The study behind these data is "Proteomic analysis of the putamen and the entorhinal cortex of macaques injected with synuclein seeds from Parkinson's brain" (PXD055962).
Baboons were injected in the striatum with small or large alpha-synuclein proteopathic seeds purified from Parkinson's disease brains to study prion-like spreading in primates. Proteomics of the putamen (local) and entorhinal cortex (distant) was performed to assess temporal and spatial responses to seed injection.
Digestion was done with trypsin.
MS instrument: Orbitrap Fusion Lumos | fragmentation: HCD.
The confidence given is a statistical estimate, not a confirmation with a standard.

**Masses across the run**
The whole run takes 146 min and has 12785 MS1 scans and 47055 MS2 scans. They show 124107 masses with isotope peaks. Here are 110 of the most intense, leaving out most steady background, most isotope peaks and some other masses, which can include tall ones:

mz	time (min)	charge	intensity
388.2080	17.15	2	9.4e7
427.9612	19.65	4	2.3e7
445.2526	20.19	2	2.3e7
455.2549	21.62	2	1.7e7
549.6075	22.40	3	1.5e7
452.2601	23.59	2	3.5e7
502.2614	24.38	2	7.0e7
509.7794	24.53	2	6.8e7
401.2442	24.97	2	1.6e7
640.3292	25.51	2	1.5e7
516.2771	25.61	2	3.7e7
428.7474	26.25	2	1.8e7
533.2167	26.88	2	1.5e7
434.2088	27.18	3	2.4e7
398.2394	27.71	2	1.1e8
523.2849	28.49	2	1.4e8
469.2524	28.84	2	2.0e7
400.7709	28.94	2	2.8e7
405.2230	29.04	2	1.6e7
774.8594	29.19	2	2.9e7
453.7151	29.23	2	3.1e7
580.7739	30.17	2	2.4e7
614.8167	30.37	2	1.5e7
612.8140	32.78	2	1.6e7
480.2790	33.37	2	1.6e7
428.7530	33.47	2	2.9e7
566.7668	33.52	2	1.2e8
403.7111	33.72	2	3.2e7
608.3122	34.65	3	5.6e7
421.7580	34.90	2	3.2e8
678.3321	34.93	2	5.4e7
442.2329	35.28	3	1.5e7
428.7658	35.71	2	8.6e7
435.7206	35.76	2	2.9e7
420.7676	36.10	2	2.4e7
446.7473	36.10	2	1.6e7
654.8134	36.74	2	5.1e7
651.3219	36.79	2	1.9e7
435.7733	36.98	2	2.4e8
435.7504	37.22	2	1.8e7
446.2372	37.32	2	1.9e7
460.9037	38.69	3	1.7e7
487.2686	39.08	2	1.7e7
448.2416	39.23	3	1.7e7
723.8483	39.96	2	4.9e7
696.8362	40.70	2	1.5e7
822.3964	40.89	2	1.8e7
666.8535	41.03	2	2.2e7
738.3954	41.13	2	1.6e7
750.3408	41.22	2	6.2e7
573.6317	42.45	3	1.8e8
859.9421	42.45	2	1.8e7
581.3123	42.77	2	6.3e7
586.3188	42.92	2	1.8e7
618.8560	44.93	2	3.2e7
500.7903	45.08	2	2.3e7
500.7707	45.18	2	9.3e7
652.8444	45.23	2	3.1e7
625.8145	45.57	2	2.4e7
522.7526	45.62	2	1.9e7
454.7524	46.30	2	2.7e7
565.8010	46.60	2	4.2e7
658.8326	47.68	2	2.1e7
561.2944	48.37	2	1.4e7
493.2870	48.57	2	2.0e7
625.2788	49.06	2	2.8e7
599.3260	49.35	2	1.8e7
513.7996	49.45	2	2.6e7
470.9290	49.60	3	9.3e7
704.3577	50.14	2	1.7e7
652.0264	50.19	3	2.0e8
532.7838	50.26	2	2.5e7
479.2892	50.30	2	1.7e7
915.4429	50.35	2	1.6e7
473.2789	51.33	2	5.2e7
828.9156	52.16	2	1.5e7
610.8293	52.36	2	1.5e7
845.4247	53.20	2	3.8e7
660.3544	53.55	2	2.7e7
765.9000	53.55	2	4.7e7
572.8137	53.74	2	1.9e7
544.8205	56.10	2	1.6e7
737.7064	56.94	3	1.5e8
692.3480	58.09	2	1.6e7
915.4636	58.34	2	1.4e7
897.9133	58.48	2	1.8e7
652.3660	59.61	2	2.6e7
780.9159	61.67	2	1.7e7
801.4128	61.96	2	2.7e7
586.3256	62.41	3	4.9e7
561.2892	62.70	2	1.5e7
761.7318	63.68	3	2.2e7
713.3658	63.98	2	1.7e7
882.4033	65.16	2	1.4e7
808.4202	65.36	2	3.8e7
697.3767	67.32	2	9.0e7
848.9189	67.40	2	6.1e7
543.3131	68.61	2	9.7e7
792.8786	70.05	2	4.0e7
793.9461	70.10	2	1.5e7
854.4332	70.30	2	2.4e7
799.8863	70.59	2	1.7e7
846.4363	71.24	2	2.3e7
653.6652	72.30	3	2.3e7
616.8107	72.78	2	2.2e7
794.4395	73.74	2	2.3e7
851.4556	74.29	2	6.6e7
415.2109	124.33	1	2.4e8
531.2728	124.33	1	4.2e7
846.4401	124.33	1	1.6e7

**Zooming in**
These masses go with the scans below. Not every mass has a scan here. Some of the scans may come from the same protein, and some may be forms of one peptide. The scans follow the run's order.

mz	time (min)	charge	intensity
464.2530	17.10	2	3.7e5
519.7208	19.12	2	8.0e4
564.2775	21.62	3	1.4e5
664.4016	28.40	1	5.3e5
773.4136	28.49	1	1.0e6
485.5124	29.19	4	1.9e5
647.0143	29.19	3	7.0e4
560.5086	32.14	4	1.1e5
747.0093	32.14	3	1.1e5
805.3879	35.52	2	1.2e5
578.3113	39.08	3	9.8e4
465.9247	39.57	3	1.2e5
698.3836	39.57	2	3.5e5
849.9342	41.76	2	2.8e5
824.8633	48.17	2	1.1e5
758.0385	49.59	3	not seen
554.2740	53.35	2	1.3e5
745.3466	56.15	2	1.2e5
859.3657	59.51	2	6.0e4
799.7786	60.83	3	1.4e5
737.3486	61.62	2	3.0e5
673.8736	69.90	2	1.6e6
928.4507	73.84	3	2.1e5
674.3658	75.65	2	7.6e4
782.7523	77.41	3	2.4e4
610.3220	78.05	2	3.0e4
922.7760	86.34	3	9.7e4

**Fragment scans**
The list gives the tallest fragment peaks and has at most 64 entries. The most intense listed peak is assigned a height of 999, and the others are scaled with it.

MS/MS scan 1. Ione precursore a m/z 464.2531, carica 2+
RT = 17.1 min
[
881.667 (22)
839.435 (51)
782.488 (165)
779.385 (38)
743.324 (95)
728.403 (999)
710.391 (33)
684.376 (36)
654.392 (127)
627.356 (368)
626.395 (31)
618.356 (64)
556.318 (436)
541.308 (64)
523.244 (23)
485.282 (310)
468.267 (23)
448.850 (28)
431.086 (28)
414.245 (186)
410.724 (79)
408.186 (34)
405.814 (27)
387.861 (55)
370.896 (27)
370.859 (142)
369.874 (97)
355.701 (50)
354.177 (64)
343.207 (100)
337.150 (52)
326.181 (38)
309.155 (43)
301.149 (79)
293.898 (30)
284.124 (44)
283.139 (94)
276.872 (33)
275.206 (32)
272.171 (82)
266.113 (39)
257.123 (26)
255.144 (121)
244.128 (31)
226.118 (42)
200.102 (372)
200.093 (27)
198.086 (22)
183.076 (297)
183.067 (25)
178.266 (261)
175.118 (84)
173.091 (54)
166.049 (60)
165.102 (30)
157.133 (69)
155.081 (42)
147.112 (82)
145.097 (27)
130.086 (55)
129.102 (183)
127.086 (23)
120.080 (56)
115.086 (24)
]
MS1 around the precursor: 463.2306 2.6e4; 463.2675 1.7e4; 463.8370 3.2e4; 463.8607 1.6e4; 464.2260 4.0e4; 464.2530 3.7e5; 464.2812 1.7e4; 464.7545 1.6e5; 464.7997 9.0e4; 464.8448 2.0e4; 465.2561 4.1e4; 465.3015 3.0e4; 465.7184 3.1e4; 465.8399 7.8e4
Peptide call: GVGSAAAAAPR, very high, 98%
Protein: Dishevelled binding antagonist of beta catenin 1 (DACT1, A0A8I5QZ70, Papio anubis)
Peak annotations:
129.102 → a(2)+
175.118 → y(1)+
226.118 → VGS-H2O internal
244.128 → VGS internal
255.144 → y(2)-NH3+
272.171 → y(2)+
283.139 → b(4)-H2O+
301.149 → b(4)+
326.181 → y(3)-NH3+
343.207 → y(3)+
354.177 → b(5)-H2O+
414.245 → y(4)+
485.282 → y(5)+
556.318 → y(6)+
627.356 → y(7)+

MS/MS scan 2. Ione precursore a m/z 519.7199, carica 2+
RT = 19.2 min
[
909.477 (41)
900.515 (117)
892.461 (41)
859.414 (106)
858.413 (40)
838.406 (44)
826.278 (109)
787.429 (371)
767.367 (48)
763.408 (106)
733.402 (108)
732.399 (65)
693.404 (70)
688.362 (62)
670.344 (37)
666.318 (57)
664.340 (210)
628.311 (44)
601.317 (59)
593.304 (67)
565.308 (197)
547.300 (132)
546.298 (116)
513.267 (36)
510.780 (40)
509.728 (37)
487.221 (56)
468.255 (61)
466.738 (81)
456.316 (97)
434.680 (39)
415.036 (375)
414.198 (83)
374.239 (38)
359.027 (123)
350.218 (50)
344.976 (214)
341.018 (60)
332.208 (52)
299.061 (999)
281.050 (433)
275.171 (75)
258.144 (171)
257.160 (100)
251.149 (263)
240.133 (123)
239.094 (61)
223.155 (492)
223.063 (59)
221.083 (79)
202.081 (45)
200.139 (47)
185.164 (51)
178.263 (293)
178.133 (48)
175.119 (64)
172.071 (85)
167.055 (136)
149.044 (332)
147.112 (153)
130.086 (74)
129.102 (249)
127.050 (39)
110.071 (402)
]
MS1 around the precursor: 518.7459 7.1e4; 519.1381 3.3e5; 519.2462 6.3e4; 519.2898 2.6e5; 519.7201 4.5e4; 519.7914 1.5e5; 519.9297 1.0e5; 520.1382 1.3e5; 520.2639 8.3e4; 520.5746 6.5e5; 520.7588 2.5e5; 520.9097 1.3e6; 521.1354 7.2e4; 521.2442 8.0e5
Peptide call: LVDC[Carbamidomethyl]C[Carbamidomethyl]SER, high, 90%
Protein: MAP kinase-activating death domain protein (MADD, A0A2I3M899, Papio anubis)
Peak annotations:
175.119 → y(1)+
185.164 → a(2)+
826.278 → y(6)+

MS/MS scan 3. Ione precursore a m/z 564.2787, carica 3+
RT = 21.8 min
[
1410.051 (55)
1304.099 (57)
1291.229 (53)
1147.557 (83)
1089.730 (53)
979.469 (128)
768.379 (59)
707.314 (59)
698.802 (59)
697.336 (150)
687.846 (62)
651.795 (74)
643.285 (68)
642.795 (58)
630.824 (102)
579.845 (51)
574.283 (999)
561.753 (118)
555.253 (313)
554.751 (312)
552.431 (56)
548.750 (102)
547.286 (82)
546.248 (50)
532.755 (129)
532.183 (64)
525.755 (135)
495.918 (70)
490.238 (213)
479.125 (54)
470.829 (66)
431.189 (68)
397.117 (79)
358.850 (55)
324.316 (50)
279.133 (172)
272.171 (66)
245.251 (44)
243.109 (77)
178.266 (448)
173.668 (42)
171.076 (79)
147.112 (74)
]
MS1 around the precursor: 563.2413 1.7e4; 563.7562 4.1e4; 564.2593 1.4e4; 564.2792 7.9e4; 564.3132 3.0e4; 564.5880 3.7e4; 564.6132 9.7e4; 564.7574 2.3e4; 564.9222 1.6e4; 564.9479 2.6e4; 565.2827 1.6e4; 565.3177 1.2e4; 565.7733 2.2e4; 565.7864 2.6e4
Peptide call: STQNLPAGGPASHSNPR, very high, 99%
Protein: Centrosomal protein of 41 kDa (CEP41, A0A2I3M874, Papio anubis)
Peak annotations:
171.076 → b(2)-H2O+
243.109 → QN internal
272.171 → y(2)+
431.189 → b(4)+
490.238 → y(10)++
525.755 → y(11)++
574.283 → y(12)++
630.824 → y(13)++
687.846 → y(14)++
697.336 → y(6)+
768.379 → y(7)+
979.469 → y(10)+
1147.557 → y(12)+

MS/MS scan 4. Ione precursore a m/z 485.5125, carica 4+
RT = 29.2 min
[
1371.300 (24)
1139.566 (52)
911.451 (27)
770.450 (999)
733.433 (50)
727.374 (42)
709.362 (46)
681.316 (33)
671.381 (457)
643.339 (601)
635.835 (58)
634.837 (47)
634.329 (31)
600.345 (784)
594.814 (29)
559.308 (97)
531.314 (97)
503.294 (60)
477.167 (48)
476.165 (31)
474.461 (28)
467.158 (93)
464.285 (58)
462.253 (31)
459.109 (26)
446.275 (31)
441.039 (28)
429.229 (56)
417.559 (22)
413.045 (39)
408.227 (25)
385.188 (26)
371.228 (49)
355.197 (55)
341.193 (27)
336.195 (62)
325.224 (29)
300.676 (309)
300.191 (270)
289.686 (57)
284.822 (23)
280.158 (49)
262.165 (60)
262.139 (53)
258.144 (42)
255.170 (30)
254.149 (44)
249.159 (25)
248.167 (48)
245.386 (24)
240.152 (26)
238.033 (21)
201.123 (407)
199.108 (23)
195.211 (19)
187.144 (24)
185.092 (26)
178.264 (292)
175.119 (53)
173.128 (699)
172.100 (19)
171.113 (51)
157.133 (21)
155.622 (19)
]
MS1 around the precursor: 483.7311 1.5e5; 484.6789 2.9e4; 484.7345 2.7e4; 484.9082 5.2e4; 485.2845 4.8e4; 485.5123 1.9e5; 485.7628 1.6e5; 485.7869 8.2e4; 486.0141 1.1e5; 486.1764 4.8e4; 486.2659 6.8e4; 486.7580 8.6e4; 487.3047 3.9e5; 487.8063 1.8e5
Peptide call: VKPTPMPSRPSTTPSIDK, high, 90%
Protein: Microtubule-associated protein (MAP4, A0A8I5N5A1, Papio anubis)
Peak annotations:
262.139 → y(2)+
262.165 → b(5)++
280.158 → y(5)++
325.224 → b(3)+
429.229 → y(12)+++
462.253 → y(4)+
559.308 → y(5)+
594.814 → y(11)++
634.329 → y(12)-H2O++
634.837 → y(12)-H2O++ isotope
643.339 → y(12)++
Another precursor seems to contribute: TVVAPSAVAR [z=2] - y(1)+ 175.119, b(2)+ 201.123, b(3)+ 300.191, b(4)+ 371.228, y(5)+ 503.294, y(6)+ 600.345, y(7)+ 671.381, y(8)+ 770.450

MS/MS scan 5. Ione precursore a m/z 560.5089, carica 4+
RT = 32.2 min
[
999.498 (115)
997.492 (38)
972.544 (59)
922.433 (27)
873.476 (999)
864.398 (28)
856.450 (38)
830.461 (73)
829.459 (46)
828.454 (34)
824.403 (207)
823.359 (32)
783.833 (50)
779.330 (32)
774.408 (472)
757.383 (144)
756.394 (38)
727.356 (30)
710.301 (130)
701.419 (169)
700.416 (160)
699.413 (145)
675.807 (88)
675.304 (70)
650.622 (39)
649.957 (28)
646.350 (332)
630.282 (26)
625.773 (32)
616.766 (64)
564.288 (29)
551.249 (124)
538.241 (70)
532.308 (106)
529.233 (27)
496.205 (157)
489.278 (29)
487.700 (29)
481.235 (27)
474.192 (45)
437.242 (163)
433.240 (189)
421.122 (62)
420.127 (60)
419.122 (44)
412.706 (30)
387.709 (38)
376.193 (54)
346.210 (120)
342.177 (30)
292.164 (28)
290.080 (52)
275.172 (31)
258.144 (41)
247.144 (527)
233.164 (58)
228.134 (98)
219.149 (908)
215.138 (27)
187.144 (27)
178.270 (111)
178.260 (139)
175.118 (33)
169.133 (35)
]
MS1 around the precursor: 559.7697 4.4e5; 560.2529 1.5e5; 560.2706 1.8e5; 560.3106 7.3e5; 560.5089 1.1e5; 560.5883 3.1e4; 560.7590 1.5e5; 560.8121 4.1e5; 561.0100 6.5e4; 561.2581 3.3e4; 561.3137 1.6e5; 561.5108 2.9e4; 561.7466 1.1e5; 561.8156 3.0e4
Peptide call: YKPVC[Carbamidomethyl]NQVEC[Carbamidomethyl]HPYFNQR, high, 90%
Protein: a variant or close relative of Aldo-keto reductase family 1 member C1 (AKR1C1, A0A2I3LFF3, Papio anubis)
Peak annotations:
175.118 → y(1)+
292.164 → b(2)+
412.706 → y(6)++
481.235 → y(7)++
551.249 → b(9)-NH3++
564.288 → y(4)+
616.766 → y(9)-H2O++
625.773 → y(9)++
649.957 → y(15)+++
675.304 → y(10)++
675.807 → y(10)++ isotope
727.356 → y(5)+
824.403 → y(6)+

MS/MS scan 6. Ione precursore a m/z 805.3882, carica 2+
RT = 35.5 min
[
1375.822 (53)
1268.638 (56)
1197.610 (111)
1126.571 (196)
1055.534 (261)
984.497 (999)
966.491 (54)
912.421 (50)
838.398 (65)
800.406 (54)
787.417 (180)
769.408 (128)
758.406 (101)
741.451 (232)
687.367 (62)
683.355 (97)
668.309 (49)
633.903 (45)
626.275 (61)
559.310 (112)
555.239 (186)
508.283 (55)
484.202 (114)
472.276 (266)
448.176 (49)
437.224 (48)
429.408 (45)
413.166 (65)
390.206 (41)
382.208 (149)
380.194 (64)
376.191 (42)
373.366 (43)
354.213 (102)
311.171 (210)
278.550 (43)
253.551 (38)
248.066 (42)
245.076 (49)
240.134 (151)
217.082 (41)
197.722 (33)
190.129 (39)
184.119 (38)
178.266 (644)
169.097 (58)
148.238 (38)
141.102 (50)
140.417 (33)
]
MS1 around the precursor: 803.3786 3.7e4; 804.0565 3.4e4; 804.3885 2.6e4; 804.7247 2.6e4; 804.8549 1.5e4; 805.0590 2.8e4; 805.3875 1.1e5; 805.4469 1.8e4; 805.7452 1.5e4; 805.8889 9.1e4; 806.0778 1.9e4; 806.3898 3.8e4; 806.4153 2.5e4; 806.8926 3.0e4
Peptide call: DEPAAAAPEAGASPVEK, very high, 99%
Protein: Myristoylated alanine-rich C-kinase substrate (MARCKS, A0A8I5NF96, Papio anubis)
Peak annotations:
141.102 → PA-CO internal
169.097 → PA internal
217.082 → a(2)+
240.134 → PAA internal
245.076 → b(2)+
311.171 → PAAA internal
382.208 → PAAAA internal
413.166 → b(4)+
472.276 → y(4)+
484.202 → b(5)+
555.239 → b(6)+
559.310 → y(5)+
626.275 → b(7)+
683.355 → y(15)++
687.367 → y(7)+
758.406 → y(8)+
966.491 → y(10)-H2O+
984.497 → y(10)+
1055.534 → y(11)+
1126.571 → y(12)+
1197.610 → y(13)+
1268.638 → y(14)+

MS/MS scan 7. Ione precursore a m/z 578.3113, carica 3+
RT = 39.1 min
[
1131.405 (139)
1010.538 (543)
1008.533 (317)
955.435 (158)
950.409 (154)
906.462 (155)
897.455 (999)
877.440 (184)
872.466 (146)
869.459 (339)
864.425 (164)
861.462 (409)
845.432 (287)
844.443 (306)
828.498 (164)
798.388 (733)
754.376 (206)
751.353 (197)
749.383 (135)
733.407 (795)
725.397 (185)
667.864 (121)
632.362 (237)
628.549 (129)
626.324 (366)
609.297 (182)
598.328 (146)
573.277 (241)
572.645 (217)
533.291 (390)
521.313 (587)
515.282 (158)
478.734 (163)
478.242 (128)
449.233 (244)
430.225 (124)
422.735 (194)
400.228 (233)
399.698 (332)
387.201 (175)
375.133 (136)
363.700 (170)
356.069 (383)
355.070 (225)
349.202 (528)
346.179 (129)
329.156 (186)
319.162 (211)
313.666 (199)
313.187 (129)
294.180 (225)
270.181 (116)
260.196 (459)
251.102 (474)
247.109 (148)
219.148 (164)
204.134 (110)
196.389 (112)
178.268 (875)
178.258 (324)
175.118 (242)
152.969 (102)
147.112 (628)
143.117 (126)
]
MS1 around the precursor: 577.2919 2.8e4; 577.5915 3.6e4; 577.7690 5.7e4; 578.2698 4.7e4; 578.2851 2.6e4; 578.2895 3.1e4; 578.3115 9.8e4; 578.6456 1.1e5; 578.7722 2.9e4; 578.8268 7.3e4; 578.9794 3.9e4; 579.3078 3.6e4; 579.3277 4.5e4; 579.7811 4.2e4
Peptide call: RKDPEVFQTVSEGLK, very high, 99%
Protein: EH domain containing 3 (EHD3, A0A096MQ79, Papio anubis)
Peak annotations:
147.112 → y(1)+
260.196 → y(2)+
313.666 → b(5)++
400.228 → b(3)+
515.282 → y(5)-H2O+
533.291 → y(5)+
598.328 → a(5)+
609.297 → b(5)-NH3+
626.324 → b(5)+
632.362 → y(6)+
725.397 → b(6)+
733.407 → y(7)+
844.443 → y(8)-NH3+
861.462 → y(8)+
872.466 → b(7)+
1008.533 → y(9)+

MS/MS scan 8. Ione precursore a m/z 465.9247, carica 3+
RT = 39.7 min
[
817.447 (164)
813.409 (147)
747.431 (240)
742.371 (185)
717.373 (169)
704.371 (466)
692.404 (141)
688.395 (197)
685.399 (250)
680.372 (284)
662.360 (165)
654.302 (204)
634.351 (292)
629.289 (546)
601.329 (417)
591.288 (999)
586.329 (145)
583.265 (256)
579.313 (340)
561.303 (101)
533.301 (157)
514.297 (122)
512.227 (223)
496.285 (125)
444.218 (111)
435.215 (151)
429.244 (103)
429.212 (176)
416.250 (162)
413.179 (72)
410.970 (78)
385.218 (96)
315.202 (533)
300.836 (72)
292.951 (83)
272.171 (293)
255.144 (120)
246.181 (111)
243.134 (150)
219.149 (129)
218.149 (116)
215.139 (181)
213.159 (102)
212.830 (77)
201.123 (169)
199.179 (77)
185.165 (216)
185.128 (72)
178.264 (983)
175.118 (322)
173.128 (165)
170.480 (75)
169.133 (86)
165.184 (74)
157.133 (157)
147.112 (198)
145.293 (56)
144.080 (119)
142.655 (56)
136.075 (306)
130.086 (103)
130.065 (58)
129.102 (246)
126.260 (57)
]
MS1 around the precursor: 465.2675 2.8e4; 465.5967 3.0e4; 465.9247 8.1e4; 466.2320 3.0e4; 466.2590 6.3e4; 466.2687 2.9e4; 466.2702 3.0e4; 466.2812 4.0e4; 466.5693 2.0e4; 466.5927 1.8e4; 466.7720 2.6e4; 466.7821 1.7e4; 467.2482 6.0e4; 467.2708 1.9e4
Peptide call: RVYGDIIYTPAK, very high, 99%
Protein: Succinate-semialdehyde dehydrogenase (ALDH5A1, A0A096NLC1, Papio anubis)
Peak annotations:
129.102 → y(1)-H2O+
130.086 → y(1)-NH3+
136.075 → immonium Y
147.112 → y(1)+
201.123 → y(2)-NH3+
218.149 → y(2)+
315.202 → y(3)+
416.250 → y(4)+
561.303 → y(5)-H2O+
579.313 → y(5)+
591.288 → b(5)+
704.371 → b(6)+

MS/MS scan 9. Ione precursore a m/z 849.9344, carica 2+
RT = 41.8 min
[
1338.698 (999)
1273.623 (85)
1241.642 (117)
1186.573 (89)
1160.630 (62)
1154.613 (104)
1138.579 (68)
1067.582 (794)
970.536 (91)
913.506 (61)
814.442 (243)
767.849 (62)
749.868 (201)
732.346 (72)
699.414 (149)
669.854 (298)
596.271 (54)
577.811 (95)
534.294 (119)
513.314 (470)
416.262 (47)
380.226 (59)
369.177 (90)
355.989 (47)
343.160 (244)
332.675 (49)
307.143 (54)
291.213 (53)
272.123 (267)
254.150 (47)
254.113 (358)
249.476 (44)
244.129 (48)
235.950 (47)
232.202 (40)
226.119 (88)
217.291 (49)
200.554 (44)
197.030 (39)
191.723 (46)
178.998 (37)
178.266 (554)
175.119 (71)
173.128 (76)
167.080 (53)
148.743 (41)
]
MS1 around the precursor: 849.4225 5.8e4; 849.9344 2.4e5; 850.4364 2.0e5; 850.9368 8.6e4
Peptide call: TSTAPSSPGVDSVPLQR, very high, 99%
Protein: Catenin delta 2 (CTNND2, A0A096NEE3, Papio anubis)
Peak annotations:
175.119 → y(1)+
254.150 → PGV internal
272.123 → b(3)-H2O+
343.160 → b(4)-H2O+
369.177 → PSSP internal
416.262 → y(3)+
513.314 → y(4)+
534.294 → y(10)++
577.811 → y(11)++
669.854 → y(13)++
699.414 → y(6)+
814.442 → y(7)+
913.506 → y(8)+
970.536 → y(9)+
1067.582 → y(10)+
1154.613 → y(11)+
1241.642 → y(12)+
1338.698 → y(13)+

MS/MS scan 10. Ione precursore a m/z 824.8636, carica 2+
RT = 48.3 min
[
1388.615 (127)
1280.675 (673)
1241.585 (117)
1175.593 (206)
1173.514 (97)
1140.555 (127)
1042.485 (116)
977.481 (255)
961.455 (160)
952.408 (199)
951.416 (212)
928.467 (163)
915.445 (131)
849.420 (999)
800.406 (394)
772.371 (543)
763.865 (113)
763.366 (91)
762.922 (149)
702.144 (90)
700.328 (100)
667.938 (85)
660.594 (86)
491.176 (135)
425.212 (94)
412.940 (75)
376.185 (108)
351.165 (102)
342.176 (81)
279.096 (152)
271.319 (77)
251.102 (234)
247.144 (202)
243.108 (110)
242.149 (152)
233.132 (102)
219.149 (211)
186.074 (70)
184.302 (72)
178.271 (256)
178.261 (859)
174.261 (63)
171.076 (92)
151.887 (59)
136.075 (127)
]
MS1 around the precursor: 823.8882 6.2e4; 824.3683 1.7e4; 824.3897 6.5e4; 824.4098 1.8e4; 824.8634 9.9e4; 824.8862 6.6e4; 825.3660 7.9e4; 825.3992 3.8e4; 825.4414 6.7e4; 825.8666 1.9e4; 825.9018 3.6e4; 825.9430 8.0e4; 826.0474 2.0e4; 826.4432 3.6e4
Peptide call: DYETYQPFQNSTR, high, 90%
Protein: Catenin delta 2 (CTNND2, A0A096NEE3, Papio anubis)
Peak annotations:
136.075 → immonium Y
251.102 → a(2)+
279.096 → b(2)+
425.212 → y(7)++
491.176 → b(4)-H2O+
849.420 → y(7)+
977.481 → y(8)+
1241.585 → y(10)+

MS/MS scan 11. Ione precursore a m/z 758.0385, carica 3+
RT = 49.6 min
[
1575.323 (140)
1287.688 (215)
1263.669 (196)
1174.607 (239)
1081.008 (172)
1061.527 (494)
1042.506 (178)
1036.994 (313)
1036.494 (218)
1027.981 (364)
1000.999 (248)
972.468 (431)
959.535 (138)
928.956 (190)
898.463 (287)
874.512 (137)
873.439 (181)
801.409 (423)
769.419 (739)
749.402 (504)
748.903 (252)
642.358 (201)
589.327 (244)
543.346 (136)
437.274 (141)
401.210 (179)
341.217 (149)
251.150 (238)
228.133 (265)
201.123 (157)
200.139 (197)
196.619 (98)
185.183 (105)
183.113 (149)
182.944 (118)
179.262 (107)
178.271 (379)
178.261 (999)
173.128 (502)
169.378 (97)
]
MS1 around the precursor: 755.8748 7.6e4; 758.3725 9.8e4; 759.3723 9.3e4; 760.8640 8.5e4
Peptide call: TVQSEDDARQDIIPDVEVSR, high, 90%
Protein: MAP kinase-activating death domain protein (MADD, A0A2I3M899, Papio anubis)
Peak annotations:
173.128 → a(2)+
183.113 → b(2)-H2O+
201.123 → b(2)+
401.210 → y(7)++
589.327 → y(5)+
749.402 → y(13)++
801.409 → y(7)+
928.956 → y(16)++
972.468 → y(17)++
1027.981 → y(18)-NH3++
1036.494 → y(18)++
1036.994 → y(18)++ isotope

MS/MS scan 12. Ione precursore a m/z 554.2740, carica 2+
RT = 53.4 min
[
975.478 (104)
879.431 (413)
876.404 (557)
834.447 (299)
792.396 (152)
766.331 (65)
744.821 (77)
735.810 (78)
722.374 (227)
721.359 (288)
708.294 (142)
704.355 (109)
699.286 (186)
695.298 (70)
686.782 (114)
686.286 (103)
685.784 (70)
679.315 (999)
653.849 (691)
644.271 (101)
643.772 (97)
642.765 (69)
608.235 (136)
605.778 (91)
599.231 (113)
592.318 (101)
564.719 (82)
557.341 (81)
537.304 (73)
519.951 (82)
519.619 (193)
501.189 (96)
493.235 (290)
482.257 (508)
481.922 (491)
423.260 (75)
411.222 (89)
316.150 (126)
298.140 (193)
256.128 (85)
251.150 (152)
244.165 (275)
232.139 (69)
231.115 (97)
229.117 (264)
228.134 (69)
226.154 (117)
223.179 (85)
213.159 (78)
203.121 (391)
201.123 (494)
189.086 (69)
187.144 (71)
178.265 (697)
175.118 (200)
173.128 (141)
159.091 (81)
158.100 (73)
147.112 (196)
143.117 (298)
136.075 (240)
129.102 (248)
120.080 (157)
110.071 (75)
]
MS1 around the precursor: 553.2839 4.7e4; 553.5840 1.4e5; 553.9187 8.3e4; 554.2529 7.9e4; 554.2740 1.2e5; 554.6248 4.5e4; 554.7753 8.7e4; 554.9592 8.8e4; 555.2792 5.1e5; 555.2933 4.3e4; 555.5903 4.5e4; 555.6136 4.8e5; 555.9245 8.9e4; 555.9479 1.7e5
Peptide call: DLSIWSSGSR, very high, 99%
Protein: MAP kinase-activating death domain protein (MADD, A0A2I3M899, Papio anubis)
Peak annotations:
159.091 → immonium W
175.118 → y(1)+
201.123 → a(2)+
229.117 → b(2)+
298.140 → b(3)-H2O+
316.150 → b(3)+
411.222 → b(4)-H2O+
493.235 → y(5)+
679.315 → y(6)+
792.396 → y(7)+
879.431 → y(8)+
975.478 → y(9)-NH3+

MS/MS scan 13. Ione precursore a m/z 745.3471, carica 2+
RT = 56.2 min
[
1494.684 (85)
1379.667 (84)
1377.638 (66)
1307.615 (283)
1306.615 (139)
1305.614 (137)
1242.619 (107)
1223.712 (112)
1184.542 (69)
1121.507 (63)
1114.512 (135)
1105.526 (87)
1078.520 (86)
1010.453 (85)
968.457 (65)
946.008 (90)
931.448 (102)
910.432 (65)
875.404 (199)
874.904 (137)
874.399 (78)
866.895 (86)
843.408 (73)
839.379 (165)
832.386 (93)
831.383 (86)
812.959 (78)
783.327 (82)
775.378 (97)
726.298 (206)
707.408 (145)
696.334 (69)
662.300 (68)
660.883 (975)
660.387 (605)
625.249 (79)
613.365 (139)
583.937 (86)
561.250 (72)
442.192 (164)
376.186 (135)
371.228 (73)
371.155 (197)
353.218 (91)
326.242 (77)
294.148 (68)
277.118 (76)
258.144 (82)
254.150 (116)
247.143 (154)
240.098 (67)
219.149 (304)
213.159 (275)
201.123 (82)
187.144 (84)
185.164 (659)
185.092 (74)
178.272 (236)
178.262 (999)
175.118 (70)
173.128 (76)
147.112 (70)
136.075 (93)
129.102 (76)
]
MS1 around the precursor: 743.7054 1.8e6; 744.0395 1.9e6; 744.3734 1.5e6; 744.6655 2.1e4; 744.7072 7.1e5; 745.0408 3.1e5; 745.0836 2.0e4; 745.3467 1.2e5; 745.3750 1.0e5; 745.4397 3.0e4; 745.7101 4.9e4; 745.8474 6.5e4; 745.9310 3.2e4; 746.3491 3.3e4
Peptide call: VFEFQLTSEDM[Oxidation]K, high, 90%
Protein: Aldo-keto reductase family 1 member C1 (AKR1C1, A0A2I3LFF3, Papio anubis)
Peak annotations:
129.102 → y(1)-H2O+
147.112 → y(1)+
219.149 → a(2)+
247.143 → b(2)+
277.118 → y(2)-NH3+
294.148 → y(2)+
376.186 → b(3)+
561.250 → y(5)-CH4SO+
625.249 → y(5)+
662.300 → y(6)-CH4SO+
726.298 → y(6)+
775.378 → y(7)-CH4SO+
839.379 → y(7)+
1114.512 → y(9)+

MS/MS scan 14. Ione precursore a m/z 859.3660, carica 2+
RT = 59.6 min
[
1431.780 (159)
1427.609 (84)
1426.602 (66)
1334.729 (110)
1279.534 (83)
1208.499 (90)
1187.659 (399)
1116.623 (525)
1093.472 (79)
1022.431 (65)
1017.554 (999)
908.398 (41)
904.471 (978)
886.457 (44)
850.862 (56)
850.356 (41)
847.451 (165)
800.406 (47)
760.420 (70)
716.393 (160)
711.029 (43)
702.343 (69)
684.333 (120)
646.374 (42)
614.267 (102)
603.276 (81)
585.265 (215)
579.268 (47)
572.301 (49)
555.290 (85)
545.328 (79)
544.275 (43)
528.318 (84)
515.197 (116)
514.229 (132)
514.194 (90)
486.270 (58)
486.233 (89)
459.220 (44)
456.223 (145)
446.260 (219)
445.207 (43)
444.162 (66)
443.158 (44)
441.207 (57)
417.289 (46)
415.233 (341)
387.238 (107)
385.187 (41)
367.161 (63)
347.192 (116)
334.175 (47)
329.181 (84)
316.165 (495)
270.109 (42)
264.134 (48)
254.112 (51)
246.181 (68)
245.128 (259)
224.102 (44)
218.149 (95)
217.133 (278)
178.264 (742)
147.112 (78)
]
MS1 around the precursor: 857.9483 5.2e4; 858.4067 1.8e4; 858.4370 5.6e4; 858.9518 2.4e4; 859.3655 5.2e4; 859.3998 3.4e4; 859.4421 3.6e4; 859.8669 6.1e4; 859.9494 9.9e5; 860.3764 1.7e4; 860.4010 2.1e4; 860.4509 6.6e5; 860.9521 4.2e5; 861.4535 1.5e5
Peptide call: QYFADANEAESWMR, high, 90%
Protein: Spectrin alpha chain, non-erythrocytic 1 (SPTAN1, A0A2I3M9C3, Papio anubis)
Peak annotations:
264.134 → a(2)+
579.268 → y(4)+
850.356 → precursor-H2O++
850.862 → precursor-H2O++ isotope
908.398 → y(7)+
1022.431 → y(8)+
1093.472 → y(9)+
1208.499 → y(10)+
1279.534 → y(11)+
1426.602 → y(12)+
1427.609 → y(12)+ isotope

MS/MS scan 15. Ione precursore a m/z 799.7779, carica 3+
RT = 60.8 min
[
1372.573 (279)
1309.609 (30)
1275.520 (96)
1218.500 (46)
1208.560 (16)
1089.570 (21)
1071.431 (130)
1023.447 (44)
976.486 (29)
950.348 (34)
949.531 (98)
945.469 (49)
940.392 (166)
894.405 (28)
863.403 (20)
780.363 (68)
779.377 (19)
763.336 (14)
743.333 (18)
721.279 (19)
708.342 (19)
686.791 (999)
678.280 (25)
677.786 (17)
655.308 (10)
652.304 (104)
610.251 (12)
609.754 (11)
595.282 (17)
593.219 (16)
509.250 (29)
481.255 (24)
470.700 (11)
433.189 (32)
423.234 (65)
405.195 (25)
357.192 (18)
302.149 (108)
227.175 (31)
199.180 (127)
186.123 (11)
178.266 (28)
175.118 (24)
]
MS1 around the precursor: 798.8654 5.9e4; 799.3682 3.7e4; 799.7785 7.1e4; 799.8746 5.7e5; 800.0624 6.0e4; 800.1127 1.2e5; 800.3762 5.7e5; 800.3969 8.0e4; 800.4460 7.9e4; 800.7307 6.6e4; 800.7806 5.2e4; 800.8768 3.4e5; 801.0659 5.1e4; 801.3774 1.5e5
Peptide call: GLESLPPLRPQQNPVLPVTGER, low, 60%; alternatively something else, low, 40%
Protein: Methionine--tRNA ligase, cytoplasmic (MARS1, A0A096MU73, Papio anubis), if the peptide is right
Peak annotations:
175.118 → y(1)+
949.531 → y(17)++
Another precursor seems to contribute: IIPGFMC[Carbamidomethyl]QGGDFTR [z=2] - b(2)+ 227.175, y(3)+ 423.234, y(5)+ 595.282, y(6)+ 652.304, y(7)+ 780.363, y(8)+ 940.392, y(9)+ 1071.431, y(10)+ 1218.500, y(11)+ 1275.520, y(12)+ 1372.573

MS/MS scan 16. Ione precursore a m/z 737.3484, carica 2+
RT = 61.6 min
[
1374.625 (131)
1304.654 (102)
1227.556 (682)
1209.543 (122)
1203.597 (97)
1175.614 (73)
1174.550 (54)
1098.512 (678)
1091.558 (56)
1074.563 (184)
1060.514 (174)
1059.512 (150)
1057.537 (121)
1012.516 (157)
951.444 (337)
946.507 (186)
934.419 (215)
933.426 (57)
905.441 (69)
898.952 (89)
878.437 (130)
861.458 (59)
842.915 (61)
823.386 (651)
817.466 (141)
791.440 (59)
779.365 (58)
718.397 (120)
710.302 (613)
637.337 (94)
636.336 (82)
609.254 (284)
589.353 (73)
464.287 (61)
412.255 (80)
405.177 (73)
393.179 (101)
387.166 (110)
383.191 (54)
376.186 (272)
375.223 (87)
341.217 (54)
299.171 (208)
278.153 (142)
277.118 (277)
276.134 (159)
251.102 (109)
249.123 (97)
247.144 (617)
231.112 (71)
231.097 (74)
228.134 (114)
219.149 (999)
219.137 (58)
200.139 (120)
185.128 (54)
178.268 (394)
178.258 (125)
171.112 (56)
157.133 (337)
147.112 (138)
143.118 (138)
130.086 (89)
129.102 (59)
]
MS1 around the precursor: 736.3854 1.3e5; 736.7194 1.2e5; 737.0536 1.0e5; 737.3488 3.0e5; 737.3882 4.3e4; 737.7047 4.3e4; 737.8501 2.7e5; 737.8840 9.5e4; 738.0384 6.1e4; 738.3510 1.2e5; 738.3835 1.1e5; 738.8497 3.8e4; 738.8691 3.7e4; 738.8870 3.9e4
Compared with scan 13, the neutral mass is about 16.00 Da lighter. The peaks in common include that scan's b(2)+, b(3)+ and y(1)+. Moved by the same mass: scan 13's y(2)+ to 278.153, y(5)+ to 609.254, y(6)+ to 710.302, y(7)+ to 823.386, y(9)+ to 1098.512.
Peptide call: VFEFQLTSEDMK, very high, 99%
Protein: Aldo-keto reductase family 1 member C1 (AKR1C1, A0A2I3LFF3, Papio anubis)
Peak annotations:
129.102 → y(1)-H2O+
130.086 → y(1)-NH3+
147.112 → y(1)+
219.149 → a(2)+
247.144 → b(2)+
249.123 → FE-CO internal
276.134 → FQ internal
277.118 → FE internal
278.153 → y(2)+
376.186 → b(3)+
387.166 → EFQ-H2O internal
393.179 → y(3)+
405.177 → EFQ internal
609.254 → y(5)+
710.302 → y(6)+
823.386 → y(7)+
933.426 → y(8)-H2O+
934.419 → y(8)-NH3+
951.444 → y(8)+
1098.512 → y(9)+
1209.543 → y(10)-H2O+
1227.556 → y(10)+
1374.625 → y(11)+
Another precursor seems to contribute: GLTEQEVETILDK [z=2] - b(2)+ 171.112, y(3)+ 375.223, y(5)+ 589.353, y(6)+ 718.397, y(7)+ 817.466, y(8)+ 946.507, y(9)+ 1074.563, y(11)+ 1304.654

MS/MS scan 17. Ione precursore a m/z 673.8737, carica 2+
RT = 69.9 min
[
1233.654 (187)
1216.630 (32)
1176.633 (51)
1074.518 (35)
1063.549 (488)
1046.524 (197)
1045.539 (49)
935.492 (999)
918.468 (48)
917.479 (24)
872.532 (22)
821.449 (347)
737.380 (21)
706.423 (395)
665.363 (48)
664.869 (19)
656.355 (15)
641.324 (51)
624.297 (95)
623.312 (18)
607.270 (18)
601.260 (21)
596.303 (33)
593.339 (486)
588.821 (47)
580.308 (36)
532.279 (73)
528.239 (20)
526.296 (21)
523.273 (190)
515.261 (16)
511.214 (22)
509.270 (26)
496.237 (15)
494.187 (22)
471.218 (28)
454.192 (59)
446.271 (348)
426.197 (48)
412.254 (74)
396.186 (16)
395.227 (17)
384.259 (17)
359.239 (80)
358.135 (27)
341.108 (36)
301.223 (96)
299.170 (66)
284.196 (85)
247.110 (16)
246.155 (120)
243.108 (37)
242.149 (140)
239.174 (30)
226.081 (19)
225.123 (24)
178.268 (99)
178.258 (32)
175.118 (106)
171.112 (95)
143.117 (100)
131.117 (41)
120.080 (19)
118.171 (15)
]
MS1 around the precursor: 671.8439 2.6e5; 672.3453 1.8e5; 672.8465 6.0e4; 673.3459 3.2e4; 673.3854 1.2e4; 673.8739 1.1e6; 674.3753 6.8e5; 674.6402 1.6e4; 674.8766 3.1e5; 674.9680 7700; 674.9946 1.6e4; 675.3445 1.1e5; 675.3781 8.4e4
Peptide call: LGLQNDLFSLAR, very high, 99%
Protein: Aminopeptidase (NPEPPS, A0A2I3LFH5, Papio anubis)
Peak annotations:
120.080 → immonium F
143.117 → a(2)+
171.112 → b(2)+
175.118 → y(1)+
242.149 → LQ internal
243.108 → QN internal
246.155 → y(2)+
284.196 → b(3)+
299.170 → GLQ internal
358.135 → QND internal
359.239 → y(3)+
384.259 → a(4)+
395.227 → b(4)-NH3+
412.254 → b(4)+
446.271 → y(4)+
471.218 → LQND internal
509.270 → b(5)-NH3+
523.273 → y(9)-H2O++
526.296 → b(5)+
532.279 → y(9)++
580.308 → y(10)-NH3++
588.821 → y(10)++
593.339 → y(5)+
623.312 → b(6)-H2O+
624.297 → b(6)-NH3+
641.324 → b(6)+
664.869 → precursor-H2O++
665.363 → precursor-NH3++
706.423 → y(6)+
737.380 → b(7)-NH3+
821.449 → y(7)+
917.479 → y(8)-H2O+
918.468 → y(8)-NH3+
935.492 → y(8)+
1045.539 → y(9)-H2O+
1046.524 → y(9)-NH3+
1063.549 → y(9)+
1176.633 → y(10)+
1216.630 → y(11)-NH3+
1233.654 → y(11)+

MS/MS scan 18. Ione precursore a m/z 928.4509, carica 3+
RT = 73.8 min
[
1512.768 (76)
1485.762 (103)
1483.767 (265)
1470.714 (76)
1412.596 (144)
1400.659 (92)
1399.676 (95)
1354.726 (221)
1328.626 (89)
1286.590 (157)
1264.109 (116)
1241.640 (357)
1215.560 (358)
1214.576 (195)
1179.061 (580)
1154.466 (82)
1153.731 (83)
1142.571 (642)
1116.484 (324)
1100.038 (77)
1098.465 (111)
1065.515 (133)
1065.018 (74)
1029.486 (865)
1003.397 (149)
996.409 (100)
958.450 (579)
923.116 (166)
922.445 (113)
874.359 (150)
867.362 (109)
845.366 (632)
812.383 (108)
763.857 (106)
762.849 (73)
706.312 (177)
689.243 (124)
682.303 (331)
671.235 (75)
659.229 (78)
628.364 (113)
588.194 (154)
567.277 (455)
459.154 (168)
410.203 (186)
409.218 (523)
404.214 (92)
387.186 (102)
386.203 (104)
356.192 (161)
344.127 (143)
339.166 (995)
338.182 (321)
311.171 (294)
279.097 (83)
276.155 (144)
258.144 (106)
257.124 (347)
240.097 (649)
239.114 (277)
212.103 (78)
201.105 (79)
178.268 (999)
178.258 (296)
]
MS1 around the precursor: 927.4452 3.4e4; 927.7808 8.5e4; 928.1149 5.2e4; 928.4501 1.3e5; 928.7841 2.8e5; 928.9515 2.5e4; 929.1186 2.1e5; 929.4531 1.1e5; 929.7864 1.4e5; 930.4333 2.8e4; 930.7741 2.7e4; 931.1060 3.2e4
Peptide call: QQVAPMDDETGKELVLALYDYQEK, very high, 99%
Protein: Spectrin alpha chain, non-erythrocytic 1 (SPTAN1, A0A2I3M9C3, Papio anubis)
Peak annotations:
239.114 → b(2)-H2O+
240.097 → b(2)-NH3+
257.124 → b(2)+
258.144 → y(2)-H2O+
276.155 → y(2)+
279.097 → YD internal
338.182 → b(3)-H2O+
339.166 → b(3)-NH3+
344.127 → PMD internal
356.192 → b(3)+
386.203 → y(3)-H2O+
387.186 → y(3)-NH3+
404.214 → y(3)+
409.218 → b(4)-H2O+
410.203 → b(4)-NH3+
459.154 → PMDD internal
567.277 → y(4)+
588.194 → PMDDE internal
682.303 → y(5)+
689.243 → PMDDET internal
706.312 → b(13)-H2O++
762.849 → b(14)-H2O++
812.383 → b(15)-H2O++
845.366 → y(6)+
867.362 → b(8)-H2O+
922.445 → precursor-H2O+++
958.450 → y(7)+
996.409 → b(9)-H2O+
1029.486 → y(8)+
1065.018 → y(18)++
1065.515 → y(18)++ isotope
1100.038 → b(20)-H2O++
1142.571 → y(9)+
1154.466 → b(11)-H2O+
1179.061 → y(20)++
1214.576 → y(21)++
1241.640 → y(10)+
1264.109 → y(22)++
1354.726 → y(11)+
1412.596 → b(13)-NH3+
1483.767 → y(12)+

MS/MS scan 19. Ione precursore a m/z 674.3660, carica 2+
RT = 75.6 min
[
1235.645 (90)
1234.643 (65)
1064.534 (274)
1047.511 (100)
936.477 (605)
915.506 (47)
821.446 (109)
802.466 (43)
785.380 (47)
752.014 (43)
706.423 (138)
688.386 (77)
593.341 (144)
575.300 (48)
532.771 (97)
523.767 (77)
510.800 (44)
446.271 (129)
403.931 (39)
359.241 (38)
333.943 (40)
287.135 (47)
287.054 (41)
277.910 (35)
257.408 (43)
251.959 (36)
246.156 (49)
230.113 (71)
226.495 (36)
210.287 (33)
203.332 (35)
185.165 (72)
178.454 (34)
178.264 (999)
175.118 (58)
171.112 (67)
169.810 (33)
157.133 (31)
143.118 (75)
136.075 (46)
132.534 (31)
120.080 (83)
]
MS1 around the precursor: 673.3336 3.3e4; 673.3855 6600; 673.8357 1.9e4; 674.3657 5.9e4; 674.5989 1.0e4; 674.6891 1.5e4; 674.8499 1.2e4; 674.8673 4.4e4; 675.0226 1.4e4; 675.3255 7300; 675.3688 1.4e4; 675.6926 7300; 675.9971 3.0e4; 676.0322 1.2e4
Compared with scan 17, this peptide measures about 0.98 Da heavier. The peaks in common include that scan's b(2)+, y(1)+, y(2)+, y(3)+, y(4)+, y(5)+, y(6)+ and y(7)+. Moved by the same mass, divided by the ion's charge: that scan's y(8)+ to 936.477, y(9)+ to 1064.534, y(9)++ to 532.771, y(11)+ to 1234.643.
Peptide call: LGLQN[Deamidated]DLFSLAR, very high, 99%
Protein: Aminopeptidase (NPEPPS, A0A2I3LFH5, Papio anubis)
Peak annotations:
120.080 → immonium F
143.118 → a(2)+
171.112 → b(2)+
175.118 → y(1)+
246.156 → y(2)+
359.241 → y(3)+
446.271 → y(4)+
523.767 → y(9)-H2O++
532.771 → y(9)++
593.341 → y(5)+
706.423 → y(6)+
821.446 → y(7)+
936.477 → y(8)+
1047.511 → y(9)-NH3+
1064.534 → y(9)+
1234.643 → y(11)+
1235.645 → y(11)+ isotope

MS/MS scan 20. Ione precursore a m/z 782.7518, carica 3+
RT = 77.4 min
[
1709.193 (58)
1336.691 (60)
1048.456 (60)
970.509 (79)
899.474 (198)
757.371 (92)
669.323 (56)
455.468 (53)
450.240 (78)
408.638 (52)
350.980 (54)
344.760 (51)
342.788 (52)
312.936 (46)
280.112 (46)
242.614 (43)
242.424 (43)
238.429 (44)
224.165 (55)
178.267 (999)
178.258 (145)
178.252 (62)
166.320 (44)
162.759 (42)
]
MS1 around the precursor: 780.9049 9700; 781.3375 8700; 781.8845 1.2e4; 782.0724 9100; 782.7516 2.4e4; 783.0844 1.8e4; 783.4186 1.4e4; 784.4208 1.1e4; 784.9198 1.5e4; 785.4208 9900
Peptide call: IVPGGVVTDPEALQAPNVDWIR, low, 60%; alternatively something else, low, 40%
Protein: D-2-hydroxyglutarate dehydrogenase, mitochondrial (D2HGDH, A0A096N2N2, Papio anubis), if the peptide is right
Peak annotations:
450.240 → y(7)++
899.474 → y(7)+
970.509 → y(8)+

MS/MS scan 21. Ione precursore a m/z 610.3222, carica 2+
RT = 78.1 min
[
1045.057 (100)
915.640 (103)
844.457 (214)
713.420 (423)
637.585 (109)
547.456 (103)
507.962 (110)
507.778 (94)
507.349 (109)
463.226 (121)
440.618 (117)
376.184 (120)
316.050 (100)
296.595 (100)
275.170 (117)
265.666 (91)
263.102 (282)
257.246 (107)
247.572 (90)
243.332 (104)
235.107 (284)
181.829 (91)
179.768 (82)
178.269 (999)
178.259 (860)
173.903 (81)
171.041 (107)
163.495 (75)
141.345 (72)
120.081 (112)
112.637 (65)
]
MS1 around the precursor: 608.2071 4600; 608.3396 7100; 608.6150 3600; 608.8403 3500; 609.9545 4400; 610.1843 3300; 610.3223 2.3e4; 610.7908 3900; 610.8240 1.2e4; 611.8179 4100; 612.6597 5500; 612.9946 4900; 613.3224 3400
Peptide call: DFIMPLDLGAK, high, 90%
Protein: D-2-hydroxyglutarate dehydrogenase, mitochondrial (D2HGDH, A0A096N2N2, Papio anubis)
Peak annotations:
120.081 → immonium F
235.107 → a(2)+
263.102 → b(2)+
275.170 → y(3)+
376.184 → b(3)+
713.420 → y(7)+
844.457 → y(8)+

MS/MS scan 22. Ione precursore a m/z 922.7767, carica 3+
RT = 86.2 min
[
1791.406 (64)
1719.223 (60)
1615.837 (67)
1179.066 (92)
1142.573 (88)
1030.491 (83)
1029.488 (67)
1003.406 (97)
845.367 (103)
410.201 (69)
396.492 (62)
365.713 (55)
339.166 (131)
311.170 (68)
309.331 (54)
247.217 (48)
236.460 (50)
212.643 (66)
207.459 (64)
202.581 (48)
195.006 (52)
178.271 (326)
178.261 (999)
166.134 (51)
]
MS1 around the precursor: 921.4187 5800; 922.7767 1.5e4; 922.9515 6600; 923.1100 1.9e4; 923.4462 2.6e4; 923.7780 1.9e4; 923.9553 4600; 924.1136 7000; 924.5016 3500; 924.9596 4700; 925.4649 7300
Compared with scan 18, this peptide measures about 17.02 Da lighter. Recurring here: that scan's y(6)+, y(8)+, y(9)+ and y(20)++. Moved by the same mass: scan 18's b(3)+ to 339.166.
Peptide call: [Gln->pyro-Glu]-QQVAPMDDETGKELVLALYDYQEK, low, 60%; alternatively something else, low, 40%
Protein: Spectrin alpha chain, non-erythrocytic 1 (SPTAN1, A0A2I3M9C3, Papio anubis), if the peptide is right
Peak annotations:
311.170 → a(3)+
339.166 → b(3)+
410.201 → b(4)+
845.367 → y(6)+
1029.488 → y(8)+
1030.491 → y(8)+ isotope
1142.573 → y(9)+
1179.066 → y(20)++

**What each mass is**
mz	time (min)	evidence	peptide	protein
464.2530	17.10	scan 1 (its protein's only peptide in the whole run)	GVGSAAAAAPR	DACT1 (rests on one peptide)
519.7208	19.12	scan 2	LVDC[Carbamidomethyl]C[Carbamidomethyl]SER	MADD
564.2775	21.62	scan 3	STQNLPAGGPASHSNPR	CEP41
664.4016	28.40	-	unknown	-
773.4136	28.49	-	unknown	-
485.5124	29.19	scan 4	VKPTPMPSRPSTTPSIDK	MAP4
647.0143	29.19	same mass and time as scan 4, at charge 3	VKPTPMPSRPSTTPSIDK	MAP4
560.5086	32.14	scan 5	YKPVC[Carbamidomethyl]NQVEC[Carbamidomethyl]HPYFNQR	a variant or close relative of AKR1C1
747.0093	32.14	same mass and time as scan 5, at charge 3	YKPVC[Carbamidomethyl]NQVEC[Carbamidomethyl]HPYFNQR	a variant or close relative of AKR1C1
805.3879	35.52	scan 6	DEPAAAAPEAGASPVEK	MARCKS
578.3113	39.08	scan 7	RKDPEVFQTVSEGLK	EHD3
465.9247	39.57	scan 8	RVYGDIIYTPAK	ALDH5A1
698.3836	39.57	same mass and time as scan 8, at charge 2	RVYGDIIYTPAK	ALDH5A1
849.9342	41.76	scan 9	TSTAPSSPGVDSVPLQR	CTNND2
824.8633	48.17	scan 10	DYETYQPFQNSTR	CTNND2
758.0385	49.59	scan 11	TVQSEDDARQDIIPDVEVSR	MADD
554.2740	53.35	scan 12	DLSIWSSGSR	MADD
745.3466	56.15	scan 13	VFEFQLTSEDM[Oxidation]K	AKR1C1
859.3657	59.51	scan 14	QYFADANEAESWMR	SPTAN1
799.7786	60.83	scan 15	GLESLPPLRPQQNPVLPVTGER (uncertain)	MARS1, if the peptide is right
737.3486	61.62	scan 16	VFEFQLTSEDMK	AKR1C1
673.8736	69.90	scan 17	LGLQNDLFSLAR	NPEPPS
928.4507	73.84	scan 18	QQVAPMDDETGKELVLALYDYQEK	SPTAN1
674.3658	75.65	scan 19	LGLQN[Deamidated]DLFSLAR	NPEPPS
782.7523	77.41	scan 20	IVPGGVVTDPEALQAPNVDWIR (uncertain)	D2HGDH, if the peptide is right
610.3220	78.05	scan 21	DFIMPLDLGAK	D2HGDH
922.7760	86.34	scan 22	[Gln->pyro-Glu]-QQVAPMDDETGKELVLALYDYQEK (uncertain)	SPTAN1, if the peptide is right

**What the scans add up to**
- Scans 2, 11 and 12: 3 peptides of MAP kinase-activating death domain protein (MADD, A0A2I3M899, Papio anubis). These scans cover residues 199-206, 966-985 and 1368-1377 of its 1588 residues.
- Scans 5, 13 and 16: 2 peptides of Aldo-keto reductase family 1 member C1 (AKR1C1, A0A2I3LFF3, Papio anubis) or of its close relatives.
- Scans 9 and 10: 2 peptides of Catenin delta 2 (CTNND2, A0A096NEE3, Papio anubis). These scans cover residues 456-472 and 1179-1191 of its 1251 residues.
- Scans 14 and 18: 2 peptides of Spectrin alpha chain, non-erythrocytic 1 (SPTAN1, A0A2I3M9C3, Papio anubis). These scans cover residues 1030-1043 and 1094-1117 of its 2613 residues. Scan 22 may belong here too.